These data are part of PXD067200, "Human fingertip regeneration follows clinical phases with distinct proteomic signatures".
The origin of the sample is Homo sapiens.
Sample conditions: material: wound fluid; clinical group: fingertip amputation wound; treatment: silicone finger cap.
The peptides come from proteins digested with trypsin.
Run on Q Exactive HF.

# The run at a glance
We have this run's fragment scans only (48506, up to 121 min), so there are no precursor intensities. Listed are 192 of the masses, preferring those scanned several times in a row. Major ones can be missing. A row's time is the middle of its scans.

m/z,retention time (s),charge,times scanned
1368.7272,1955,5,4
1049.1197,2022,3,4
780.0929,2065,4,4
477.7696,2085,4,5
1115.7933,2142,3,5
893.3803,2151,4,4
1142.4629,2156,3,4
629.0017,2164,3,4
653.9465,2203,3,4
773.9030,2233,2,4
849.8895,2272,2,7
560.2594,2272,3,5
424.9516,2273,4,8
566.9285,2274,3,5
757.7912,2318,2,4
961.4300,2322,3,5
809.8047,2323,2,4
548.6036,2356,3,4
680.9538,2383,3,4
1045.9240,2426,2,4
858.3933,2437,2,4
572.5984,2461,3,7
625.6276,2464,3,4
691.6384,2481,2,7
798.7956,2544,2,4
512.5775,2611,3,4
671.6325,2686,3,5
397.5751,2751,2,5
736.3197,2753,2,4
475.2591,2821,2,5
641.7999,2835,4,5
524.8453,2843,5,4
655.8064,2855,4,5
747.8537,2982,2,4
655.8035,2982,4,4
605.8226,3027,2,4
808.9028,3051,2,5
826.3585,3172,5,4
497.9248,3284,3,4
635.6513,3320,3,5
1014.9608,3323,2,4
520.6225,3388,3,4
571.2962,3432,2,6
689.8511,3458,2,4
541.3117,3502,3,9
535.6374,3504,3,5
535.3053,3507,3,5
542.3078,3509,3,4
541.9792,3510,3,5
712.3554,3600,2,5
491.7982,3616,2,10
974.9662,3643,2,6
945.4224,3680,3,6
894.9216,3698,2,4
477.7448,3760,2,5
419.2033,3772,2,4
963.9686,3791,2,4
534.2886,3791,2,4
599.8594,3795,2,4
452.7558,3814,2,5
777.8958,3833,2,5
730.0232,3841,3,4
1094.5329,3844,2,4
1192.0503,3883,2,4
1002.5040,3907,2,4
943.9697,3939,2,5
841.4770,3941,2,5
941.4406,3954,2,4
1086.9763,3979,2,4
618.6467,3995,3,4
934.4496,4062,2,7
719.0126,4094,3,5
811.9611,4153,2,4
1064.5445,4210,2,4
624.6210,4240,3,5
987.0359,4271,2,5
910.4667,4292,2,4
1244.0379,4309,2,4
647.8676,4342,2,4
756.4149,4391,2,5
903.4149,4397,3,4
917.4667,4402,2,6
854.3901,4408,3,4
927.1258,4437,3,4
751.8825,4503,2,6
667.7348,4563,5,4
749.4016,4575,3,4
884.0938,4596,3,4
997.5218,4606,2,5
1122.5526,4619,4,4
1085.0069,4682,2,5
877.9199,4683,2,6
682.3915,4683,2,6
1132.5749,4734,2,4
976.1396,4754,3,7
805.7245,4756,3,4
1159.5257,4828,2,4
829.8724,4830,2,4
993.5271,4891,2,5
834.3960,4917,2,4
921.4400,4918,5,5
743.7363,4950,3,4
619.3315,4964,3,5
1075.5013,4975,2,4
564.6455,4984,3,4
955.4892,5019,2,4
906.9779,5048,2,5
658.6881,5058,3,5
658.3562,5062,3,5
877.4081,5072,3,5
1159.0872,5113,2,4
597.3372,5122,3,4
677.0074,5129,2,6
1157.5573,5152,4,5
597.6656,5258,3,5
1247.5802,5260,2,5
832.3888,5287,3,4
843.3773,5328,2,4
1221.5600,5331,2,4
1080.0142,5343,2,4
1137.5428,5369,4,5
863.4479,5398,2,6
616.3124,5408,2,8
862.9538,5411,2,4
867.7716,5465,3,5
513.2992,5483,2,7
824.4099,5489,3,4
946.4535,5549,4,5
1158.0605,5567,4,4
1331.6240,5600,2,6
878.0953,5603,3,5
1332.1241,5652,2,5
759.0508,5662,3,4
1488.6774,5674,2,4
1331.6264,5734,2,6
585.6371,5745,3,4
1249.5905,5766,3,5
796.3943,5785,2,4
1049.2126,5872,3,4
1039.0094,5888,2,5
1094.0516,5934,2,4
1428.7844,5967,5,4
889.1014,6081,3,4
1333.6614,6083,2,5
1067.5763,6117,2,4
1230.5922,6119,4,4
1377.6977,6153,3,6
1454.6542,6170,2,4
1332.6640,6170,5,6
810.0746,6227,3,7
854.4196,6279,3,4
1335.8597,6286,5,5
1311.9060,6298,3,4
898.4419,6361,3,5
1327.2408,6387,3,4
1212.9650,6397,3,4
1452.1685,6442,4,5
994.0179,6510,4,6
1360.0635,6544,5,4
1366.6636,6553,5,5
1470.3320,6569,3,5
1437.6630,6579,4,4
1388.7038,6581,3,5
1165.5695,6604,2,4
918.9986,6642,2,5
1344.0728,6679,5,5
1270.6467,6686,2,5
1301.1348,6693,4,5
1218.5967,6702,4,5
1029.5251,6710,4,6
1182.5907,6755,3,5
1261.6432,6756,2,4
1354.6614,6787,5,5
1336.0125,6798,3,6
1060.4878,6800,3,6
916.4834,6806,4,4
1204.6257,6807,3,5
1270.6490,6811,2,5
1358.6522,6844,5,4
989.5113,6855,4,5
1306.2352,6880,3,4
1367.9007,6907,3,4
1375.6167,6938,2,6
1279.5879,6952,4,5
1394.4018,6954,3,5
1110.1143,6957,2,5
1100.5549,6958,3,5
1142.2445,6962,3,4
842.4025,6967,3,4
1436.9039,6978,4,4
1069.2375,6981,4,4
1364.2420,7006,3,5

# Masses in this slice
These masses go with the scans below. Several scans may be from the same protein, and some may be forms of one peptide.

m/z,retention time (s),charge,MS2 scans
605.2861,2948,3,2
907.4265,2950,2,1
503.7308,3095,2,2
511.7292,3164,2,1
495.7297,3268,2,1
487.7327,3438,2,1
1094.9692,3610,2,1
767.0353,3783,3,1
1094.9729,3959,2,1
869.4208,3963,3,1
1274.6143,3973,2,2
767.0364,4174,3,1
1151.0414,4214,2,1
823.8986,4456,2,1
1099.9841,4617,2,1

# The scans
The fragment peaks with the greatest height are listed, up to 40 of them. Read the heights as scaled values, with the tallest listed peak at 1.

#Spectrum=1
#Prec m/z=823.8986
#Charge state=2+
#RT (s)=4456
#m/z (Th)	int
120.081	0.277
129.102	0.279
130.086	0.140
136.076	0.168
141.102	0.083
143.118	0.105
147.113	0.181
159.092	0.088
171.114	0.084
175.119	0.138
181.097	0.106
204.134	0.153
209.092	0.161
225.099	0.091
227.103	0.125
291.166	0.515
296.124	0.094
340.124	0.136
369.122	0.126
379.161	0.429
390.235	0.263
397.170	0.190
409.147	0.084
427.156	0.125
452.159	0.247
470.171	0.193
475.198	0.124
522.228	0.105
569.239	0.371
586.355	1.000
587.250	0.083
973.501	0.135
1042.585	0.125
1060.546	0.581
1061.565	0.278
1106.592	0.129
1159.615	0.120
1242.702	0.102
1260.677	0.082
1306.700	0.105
Plausible peptides:
  (+27.99)-TPC(+57.02)TVSC(+57.02)NIPVVSGK [low]
  T(+27.99)PC(+57.02)TVSC(+57.02)NIPVVSGK [very low]
The peaks do not settle the modification site.
Interpreted peaks, taking the likeliest candidate:
  129.10 y1-H2O
  130.09 y1-NH3
  147.11 y1
  204.13 y2
  209.09 b2-H2O
  227.10 b2
  291.17 y3
  369.12 b3-H2O
  390.24 y4
  470.17 b4-H2O
  475.20 internal SC(+57.02)NI
  569.24 b5-H2O
  586.36 y6
  587.25 b5
  1060.55 y10
  1159.62 y11

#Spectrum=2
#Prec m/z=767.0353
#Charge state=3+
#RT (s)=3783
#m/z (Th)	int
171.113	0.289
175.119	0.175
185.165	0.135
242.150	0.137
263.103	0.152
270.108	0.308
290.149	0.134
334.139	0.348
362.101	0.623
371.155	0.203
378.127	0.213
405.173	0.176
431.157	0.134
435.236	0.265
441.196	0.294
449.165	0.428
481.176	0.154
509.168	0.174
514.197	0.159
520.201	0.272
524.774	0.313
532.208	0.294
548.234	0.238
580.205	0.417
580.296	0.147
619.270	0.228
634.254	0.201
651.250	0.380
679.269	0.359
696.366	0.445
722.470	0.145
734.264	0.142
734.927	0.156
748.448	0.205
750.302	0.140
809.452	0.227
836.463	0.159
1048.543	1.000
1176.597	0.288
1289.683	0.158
Plausible peptides:
  (+26.02)-GGETSEM(+15.99)YLIQPDSSVKPYR [low]
Interpreted peaks:
  175.12 y1
  270.11 b3
  371.16 b4
  435.24 y3
  524.77 y9(2+)
  580.30 y10-NH3(2+)
  734.26 b7
  836.46 y7
  1048.54 y9
  1176.60 y10
  1289.68 y11

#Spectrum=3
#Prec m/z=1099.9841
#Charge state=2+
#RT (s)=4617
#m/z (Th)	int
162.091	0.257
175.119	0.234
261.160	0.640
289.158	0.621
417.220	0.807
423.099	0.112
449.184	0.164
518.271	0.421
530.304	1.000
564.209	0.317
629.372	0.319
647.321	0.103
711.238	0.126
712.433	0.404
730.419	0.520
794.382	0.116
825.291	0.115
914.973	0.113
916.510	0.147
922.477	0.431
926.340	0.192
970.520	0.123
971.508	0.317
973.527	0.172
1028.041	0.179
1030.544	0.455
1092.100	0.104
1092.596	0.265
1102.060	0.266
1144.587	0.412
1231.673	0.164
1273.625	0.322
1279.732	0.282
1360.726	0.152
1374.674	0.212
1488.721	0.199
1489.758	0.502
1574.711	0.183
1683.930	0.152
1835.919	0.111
Plausible peptides:
  (+26.02)-VYC(+57.02)DM(+15.99)NTENGGWTVIQNR [fairly high]
Interpreted peaks:
  175.12 y1
  261.16 a2
  289.16 b2
  417.22 y3
  423.10 internal C(+57.02)DM(+15.99)
  449.18 b3
  530.30 y4
  564.21 b4
  629.37 y5
  730.42 y6
  825.29 b6
  926.34 b7
  973.53 y8
  1030.54 y9
  1144.59 y10
  1273.63 y11
  1374.67 y12
  1488.72 y13

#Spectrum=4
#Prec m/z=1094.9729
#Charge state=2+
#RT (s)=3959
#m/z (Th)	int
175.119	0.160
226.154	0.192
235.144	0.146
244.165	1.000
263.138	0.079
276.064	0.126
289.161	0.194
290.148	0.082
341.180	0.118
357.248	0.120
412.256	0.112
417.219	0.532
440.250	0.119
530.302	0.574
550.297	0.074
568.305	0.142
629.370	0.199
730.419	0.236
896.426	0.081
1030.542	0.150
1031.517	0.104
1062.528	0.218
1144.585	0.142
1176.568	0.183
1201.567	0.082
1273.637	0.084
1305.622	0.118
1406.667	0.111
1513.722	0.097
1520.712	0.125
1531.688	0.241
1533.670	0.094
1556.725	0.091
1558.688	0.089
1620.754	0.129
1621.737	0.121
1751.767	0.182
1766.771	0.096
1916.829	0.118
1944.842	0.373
Relative to scan 3, the neutral mass is about 10.02 Da lighter. Recurring here: that scan's y1, y3, y4, y5 and y6.
Plausible peptides:
  VYC(+57.02)DMNTENGGW(+31.99)TVIQNR [medium]
Interpreted peaks:
  175.12 y1
  235.14 a2
  263.14 b2
  276.06 internal C(+57.02)D
  289.16 y2
  417.22 y3
  530.30 y4
  629.37 y5
  730.42 y6
  1062.53 y9
  1176.57 y10
  1305.62 y11
  1406.67 y12
  1520.71 y13
  1766.77 y15

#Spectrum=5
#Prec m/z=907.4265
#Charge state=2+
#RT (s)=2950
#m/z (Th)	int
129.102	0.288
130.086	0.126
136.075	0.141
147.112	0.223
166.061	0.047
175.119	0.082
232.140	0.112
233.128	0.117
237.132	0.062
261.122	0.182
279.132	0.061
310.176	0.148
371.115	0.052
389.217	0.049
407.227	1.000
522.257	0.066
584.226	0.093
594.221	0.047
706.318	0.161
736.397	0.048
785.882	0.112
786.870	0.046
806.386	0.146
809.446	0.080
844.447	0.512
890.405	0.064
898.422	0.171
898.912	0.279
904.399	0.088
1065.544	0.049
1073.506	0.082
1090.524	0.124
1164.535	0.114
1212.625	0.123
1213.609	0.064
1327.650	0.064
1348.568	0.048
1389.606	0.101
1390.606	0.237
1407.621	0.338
Plausible peptides:
  QDGSVDFGRKW(+15.99)DPYK [fairly high]
Interpreted peaks:
  129.10 y1-H2O
  130.09 y1-NH3
  136.08 Y immonium
  147.11 y1
  233.13 internal PY-CO
  261.12 internal PY
  310.18 y2
  371.12 b4-NH3
  389.22 y3-H2O
  407.23 y3
  522.26 y4
  584.23 b6-H2O
  706.32 y5-H2O
  785.88 y13(2+)
  898.42 prec-H2O(2+)
  898.91 prec-NH3(2+)
  1065.54 y8
  1073.51 b10-NH3
  1090.52 b10
  1212.63 y9
  1327.65 y10
  1389.61 b12-H2O
  1390.61 b12-NH3
  1407.62 b12

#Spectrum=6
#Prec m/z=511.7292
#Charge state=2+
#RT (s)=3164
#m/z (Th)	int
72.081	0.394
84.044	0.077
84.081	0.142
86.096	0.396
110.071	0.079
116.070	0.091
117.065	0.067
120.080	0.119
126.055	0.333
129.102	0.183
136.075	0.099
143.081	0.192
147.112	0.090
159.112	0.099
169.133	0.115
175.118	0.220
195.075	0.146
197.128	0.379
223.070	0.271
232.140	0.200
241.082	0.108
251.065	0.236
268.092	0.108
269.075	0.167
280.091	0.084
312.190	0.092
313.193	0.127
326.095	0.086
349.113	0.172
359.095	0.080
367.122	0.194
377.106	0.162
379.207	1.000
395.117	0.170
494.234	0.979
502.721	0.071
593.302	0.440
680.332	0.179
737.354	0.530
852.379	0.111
Plausible peptides:
  (+42.01)-QDGSVDFGR [medium]
Interpreted peaks:
  72.08 V immonium
  84.04 Q-NH3 immonium
  120.08 F immonium
  143.08 a1
  175.12 y1
  232.14 y2
  268.09 b2-H2O
  269.08 b2-NH3
  326.10 b3-NH3
  379.21 y3
  494.23 y4
  502.72 prec-H2O(2+)
  593.30 y5
  680.33 y6
  737.35 y7
  852.38 y8

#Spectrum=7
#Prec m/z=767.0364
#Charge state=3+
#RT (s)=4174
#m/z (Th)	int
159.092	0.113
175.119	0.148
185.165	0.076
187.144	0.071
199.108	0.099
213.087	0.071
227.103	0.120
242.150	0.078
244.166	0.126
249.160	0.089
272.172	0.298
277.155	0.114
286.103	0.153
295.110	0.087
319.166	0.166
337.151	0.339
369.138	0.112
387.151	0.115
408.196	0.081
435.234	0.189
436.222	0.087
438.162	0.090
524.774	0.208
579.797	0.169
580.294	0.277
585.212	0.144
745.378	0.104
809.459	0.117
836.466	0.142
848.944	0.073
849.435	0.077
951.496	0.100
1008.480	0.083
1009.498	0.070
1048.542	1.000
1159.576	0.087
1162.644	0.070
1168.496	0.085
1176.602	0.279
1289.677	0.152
Plausible peptides:
  (+42.01)-GGETSEMYLIQPDSSVKPYR [fairly high]
Interpreted peaks:
  175.12 y1
  213.09 internal PD
  242.15 internal IQ
  249.16 internal YL-CO
  277.16 internal YL
  286.10 b3
  295.11 internal MY
  369.14 b4-H2O
  387.15 b4
  408.20 internal MYL
  435.23 y3
  524.77 y9(2+)
  579.80 y10-H2O(2+)
  580.29 y10-NH3(2+)
  585.21 b6-H2O
  836.47 y7
  848.94 y14(2+)
  951.50 y8
  1048.54 y9
  1159.58 y10-NH3
  1176.60 y10
  1289.68 y11

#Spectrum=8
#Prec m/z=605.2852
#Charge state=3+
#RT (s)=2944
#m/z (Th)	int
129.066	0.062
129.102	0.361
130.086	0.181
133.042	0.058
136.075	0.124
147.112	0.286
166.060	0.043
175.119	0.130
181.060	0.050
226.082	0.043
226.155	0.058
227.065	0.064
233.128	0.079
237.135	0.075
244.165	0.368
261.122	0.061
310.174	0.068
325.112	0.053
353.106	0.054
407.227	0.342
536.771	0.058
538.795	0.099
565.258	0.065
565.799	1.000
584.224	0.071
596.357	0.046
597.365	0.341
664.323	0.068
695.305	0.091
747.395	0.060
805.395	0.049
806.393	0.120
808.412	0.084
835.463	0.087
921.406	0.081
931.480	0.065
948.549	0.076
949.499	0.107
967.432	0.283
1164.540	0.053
Plausible peptides:
  QDGSVDFGRKW(+15.99)DPYK [very low]
Interpreted peaks:
  129.10 y1-H2O
  130.09 y1-NH3
  136.08 Y immonium
  147.11 y1
  226.08 b2-H2O
  227.07 b2-NH3
  310.17 y2
  407.23 y3
  536.77 b10-H2O(2+)
  584.22 b6-H2O
  664.32 y10(2+)
  695.31 b12-H2O(2+)

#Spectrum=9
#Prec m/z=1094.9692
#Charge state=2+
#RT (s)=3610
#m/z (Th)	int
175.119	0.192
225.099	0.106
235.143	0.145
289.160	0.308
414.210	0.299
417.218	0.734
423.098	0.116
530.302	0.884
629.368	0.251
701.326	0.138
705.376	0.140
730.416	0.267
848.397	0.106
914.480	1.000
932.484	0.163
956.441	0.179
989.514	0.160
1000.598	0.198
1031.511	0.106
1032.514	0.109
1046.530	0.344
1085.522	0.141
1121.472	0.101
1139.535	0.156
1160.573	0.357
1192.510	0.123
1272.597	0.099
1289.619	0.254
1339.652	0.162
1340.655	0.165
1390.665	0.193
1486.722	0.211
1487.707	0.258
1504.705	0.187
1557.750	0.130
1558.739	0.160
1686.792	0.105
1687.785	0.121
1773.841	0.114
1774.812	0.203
Against scan 3, the neutral mass is about 10.03 Da lighter. Recurring here: that scan's y1, y3, y4, y5 and y6.
Plausible peptides:
  VYC(+57.02)DM(+15.99)NTENGGW(+15.99)TVIQNR [fairly high]
Interpreted peaks:
  175.12 y1
  235.14 a2
  289.16 y2
  417.22 y3
  423.10 internal C(+57.02)DM(+15.99)
  530.30 y4
  629.37 y5
  730.42 y6
  914.48 y7-H2O
  932.48 y7
  989.51 y8
  1046.53 y9
  1160.57 y10
  1272.60 y11-NH3
  1289.62 y11
  1390.67 y12
  1504.71 y13

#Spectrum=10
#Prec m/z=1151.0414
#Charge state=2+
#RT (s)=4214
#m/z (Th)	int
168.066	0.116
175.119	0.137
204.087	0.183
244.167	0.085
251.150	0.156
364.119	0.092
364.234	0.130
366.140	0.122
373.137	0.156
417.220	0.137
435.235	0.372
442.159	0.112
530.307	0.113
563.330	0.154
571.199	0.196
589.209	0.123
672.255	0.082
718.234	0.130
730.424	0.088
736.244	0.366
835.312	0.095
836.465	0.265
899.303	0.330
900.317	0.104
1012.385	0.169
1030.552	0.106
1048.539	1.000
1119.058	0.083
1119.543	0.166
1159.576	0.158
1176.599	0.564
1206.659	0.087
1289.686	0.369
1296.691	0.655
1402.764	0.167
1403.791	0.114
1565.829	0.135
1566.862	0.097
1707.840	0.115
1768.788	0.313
Against scan 7, the neutral mass is about 1.98 Da heavier. Recurring here: that scan's y1, y3, y7, y9, y10 and y11.
Plausible peptides:
  (+27.99)-GGETSEM(+15.99)YLIQPDSSVKPYR [medium]
  GGET(+27.99)SEM(+15.99)YLIQPDSSVKPYR [very low]
The peaks do not settle the modification site.
Interpreted peaks, taking the likeliest candidate:
  175.12 y1
  364.12 internal SEM(+15.99)
  373.14 b4
  435.24 y3
  442.16 b5-H2O
  563.33 y4
  571.20 b6-H2O
  589.21 b6
  718.23 b7-H2O
  736.24 b7
  835.31 b8-CH4SO
  836.47 y7
  899.30 b8
  1012.39 b9
  1048.54 y9
  1159.58 y10-NH3
  1176.60 y10
  1289.69 y11
  1402.76 y12
  1565.83 y13

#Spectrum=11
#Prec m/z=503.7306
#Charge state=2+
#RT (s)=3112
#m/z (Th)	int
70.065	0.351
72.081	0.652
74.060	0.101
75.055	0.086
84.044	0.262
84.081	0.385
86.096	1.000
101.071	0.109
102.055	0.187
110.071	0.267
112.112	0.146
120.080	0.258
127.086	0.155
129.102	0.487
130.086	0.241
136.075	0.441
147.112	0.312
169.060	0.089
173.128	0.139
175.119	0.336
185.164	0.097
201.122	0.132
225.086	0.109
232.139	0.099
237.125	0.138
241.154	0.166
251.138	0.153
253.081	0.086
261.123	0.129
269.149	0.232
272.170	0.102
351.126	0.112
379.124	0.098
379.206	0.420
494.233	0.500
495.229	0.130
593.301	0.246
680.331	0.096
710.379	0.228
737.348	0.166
Plausible peptides:
  (+26.02)-QDGSVDFGR [medium]
Interpreted peaks:
  72.08 V immonium
  84.04 Q-NH3 immonium
  101.07 Q immonium
  120.08 F immonium
  127.09 a1
  175.12 y1
  232.14 y2
  253.08 b2-NH3
  379.21 y3
  494.23 y4
  593.30 y5
  680.33 y6
  737.35 y7

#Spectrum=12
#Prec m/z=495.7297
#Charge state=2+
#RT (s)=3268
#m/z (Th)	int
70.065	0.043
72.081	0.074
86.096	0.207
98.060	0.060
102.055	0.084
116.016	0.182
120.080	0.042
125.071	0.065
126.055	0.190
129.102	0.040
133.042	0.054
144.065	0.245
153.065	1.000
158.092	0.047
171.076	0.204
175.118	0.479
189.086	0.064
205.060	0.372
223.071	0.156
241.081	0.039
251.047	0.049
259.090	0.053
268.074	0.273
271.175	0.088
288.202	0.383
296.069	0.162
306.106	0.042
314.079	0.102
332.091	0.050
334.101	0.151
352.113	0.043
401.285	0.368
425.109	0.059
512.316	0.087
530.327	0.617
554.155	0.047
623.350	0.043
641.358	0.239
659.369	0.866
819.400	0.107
Plausible peptides:
  (+42.01)-EC(+57.02)EEIIR [fairly high]
Interpreted peaks:
  86.10 L/I immonium
  102.06 E immonium
  133.04 C(cam) immonium
  144.07 a1
  158.09 y1-NH3
  175.12 y1
  241.08 internal EE-H2O
  259.09 internal EE
  271.18 y2-NH3
  288.20 y2
  314.08 b2-H2O
  332.09 b2
  401.29 y3
  512.32 y4-H2O
  530.33 y4
  641.36 y5-H2O
  659.37 y5
  819.40 y6

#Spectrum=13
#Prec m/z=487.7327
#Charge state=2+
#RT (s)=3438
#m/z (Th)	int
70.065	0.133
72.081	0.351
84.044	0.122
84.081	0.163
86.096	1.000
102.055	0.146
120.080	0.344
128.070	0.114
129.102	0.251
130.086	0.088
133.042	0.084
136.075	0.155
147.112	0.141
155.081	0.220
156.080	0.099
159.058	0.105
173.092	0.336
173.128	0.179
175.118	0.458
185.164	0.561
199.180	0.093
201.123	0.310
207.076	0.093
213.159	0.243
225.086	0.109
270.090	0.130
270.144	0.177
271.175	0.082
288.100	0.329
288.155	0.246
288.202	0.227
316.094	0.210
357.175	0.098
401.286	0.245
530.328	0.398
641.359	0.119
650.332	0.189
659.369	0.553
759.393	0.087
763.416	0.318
Compared with scan 12, this peptide measures about 15.99 Da lighter. Shared peaks include that scan's y1, y2, y3, y4 and y5. Moved by the same mass: scan 12's b2 to 316.09.
Plausible peptides:
  (+26.02)-EC(+57.02)EEIIR [fairly high]
Interpreted peaks:
  84.04 E-H2O immonium
  86.10 L/I immonium
  102.06 E immonium
  128.07 a1
  133.04 C(cam) immonium
  175.12 y1
  271.18 y2-NH3
  288.10 a2
  288.20 y2
  316.09 b2
  401.29 y3
  530.33 y4
  641.36 y5-H2O
  659.37 y5

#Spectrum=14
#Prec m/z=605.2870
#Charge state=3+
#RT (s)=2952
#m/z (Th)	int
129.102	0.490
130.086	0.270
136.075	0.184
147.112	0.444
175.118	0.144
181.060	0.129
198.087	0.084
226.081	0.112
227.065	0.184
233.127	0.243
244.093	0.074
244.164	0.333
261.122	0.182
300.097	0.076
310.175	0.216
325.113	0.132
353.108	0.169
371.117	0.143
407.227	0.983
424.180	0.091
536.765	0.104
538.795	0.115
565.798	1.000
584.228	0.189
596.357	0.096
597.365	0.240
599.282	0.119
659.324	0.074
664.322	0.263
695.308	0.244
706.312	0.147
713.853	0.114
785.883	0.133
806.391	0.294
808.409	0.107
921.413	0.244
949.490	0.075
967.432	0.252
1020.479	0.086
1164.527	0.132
Plausible peptides:
  QDGSVDFGRKW(+15.99)DPYK [very low]
Interpreted peaks:
  129.10 y1-H2O
  130.09 y1-NH3
  136.08 Y immonium
  147.11 y1
  226.08 b2-H2O
  227.07 b2-NH3
  233.13 internal PY-CO
  244.09 b2
  261.12 internal PY
  310.18 y2
  371.12 b4-NH3
  407.23 y3
  536.77 b10-H2O(2+)
  584.23 b6-H2O
  599.28 prec-H2O(3+)
  664.32 y10(2+)
  695.31 b12-H2O(2+)
  706.31 y5-H2O
  713.85 y11(2+)
  785.88 y13(2+)

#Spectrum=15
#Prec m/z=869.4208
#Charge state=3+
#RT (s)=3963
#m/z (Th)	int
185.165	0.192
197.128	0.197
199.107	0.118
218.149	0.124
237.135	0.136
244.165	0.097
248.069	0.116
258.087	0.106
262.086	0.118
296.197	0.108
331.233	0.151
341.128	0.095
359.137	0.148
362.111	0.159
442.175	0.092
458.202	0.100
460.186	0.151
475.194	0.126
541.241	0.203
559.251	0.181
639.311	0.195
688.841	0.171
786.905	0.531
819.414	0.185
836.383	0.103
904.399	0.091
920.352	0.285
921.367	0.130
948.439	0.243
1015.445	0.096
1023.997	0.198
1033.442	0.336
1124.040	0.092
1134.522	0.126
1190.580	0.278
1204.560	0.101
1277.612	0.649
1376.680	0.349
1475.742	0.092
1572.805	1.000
Plausible peptides:
  TPC(+57.02)TVSC(+57.02)NIPVVSGK(+58.01)EC(+57.02)EEIIR [low]
Interpreted peaks:
  199.11 b2
  296.20 internal PVV
  341.13 b3-H2O
  359.14 b3
  362.11 internal SC(+57.02)N
  442.18 b4-H2O
  458.20 internal PC(+57.02)TV
  460.19 b4
  475.19 internal SC(+57.02)NI
  541.24 b5-H2O
  559.25 b5
  920.35 b8
  948.44 y7
  1015.45 b9-H2O
  1033.44 b9
  1204.56 y20(2+)

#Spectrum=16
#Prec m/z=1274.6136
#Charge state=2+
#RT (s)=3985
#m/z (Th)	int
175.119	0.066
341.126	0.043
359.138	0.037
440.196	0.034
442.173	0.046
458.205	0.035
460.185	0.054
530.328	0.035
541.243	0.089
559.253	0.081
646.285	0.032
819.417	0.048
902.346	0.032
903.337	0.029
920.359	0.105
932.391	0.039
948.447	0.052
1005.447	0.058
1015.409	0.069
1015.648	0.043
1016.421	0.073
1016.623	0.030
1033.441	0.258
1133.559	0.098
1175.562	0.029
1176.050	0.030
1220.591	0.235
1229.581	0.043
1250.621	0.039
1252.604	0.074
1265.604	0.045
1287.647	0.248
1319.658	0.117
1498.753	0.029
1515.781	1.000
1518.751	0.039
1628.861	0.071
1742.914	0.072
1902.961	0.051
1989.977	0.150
Plausible peptides:
  TPC(+57.02)TVSC(+57.02)NIPVVSGKEC(+57.02)EEIIR [high]
Interpreted peaks:
  175.12 y1
  341.13 b3-H2O
  359.14 b3
  442.17 b4-H2O
  458.21 internal PC(+57.02)TV
  460.19 b4
  530.33 y4
  541.24 b5-H2O
  559.25 b5
  646.29 b6
  902.35 b8-H2O
  903.34 b8-NH3
  920.36 b8
  948.45 y7
  1005.45 a9
  1016.42 b9-NH3
  1033.44 b9
  1133.56 y9
  1175.56 y20(2+)
  1220.59 y10
  1265.60 prec-H2O(2+)
  1319.66 y11
  1498.75 y13-NH3
  1515.78 y13
  1628.86 y14
  1742.91 y15
  1989.98 y17

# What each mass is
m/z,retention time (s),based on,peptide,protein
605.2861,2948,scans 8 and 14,QDGSVDFGRKW(+15.99)DPYK (only a guess),"FGB, if the peptide is right"
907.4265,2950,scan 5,QDGSVDFGRKW(+15.99)DPYK,FGB
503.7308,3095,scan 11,(+26.02)-QDGSVDFGR (uncertain),"FGB, if the peptide is right"
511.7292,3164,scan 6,(+42.01)-QDGSVDFGR (uncertain),"FGB, if the peptide is right"
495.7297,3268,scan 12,(+42.01)-EC(+57.02)EEIIR,FGB
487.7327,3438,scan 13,(+26.02)-EC(+57.02)EEIIR,FGB
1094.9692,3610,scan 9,VYC(+57.02)DM(+15.99)NTENGGW(+15.99)TVIQNR,FGB
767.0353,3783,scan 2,(+26.02)-GGETSEM(+15.99)YLIQPDSSVKPYR (only a guess),"FGB, if the peptide is right"
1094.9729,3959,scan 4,VYC(+57.02)DMNTENGGW(+31.99)TVIQNR (uncertain),"FGB, if the peptide is right"
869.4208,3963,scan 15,TPC(+57.02)TVSC(+57.02)NIPVVSGK(+58.01)EC(+57.02)EEIIR (only a guess),"FGB, if the peptide is right"
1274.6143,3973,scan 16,TPC(+57.02)TVSC(+57.02)NIPVVSGKEC(+57.02)EEIIR,FGB
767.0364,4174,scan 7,(+42.01)-GGETSEMYLIQPDSSVKPYR,FGB
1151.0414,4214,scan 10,(+27.99)-GGETSEM(+15.99)YLIQPDSSVKPYR (site uncertain),FGB
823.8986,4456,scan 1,(+27.99)-TPC(+57.02)TVSC(+57.02)NIPVVSGK (site uncertain),FGB
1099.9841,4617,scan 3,(+26.02)-VYC(+57.02)DM(+15.99)NTENGGWTVIQNR,FGB

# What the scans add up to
- Scans 1, 3, 5, 7, 9, 10, 12, 13 and 16: 6 peptides of Fibrinogen beta chain (FGB, P02675). These scans cover residues 225-246 and 248-300 of its 491 residues. Scans 2, 4, 6, 8, 11, 14 and 15 may belong here too.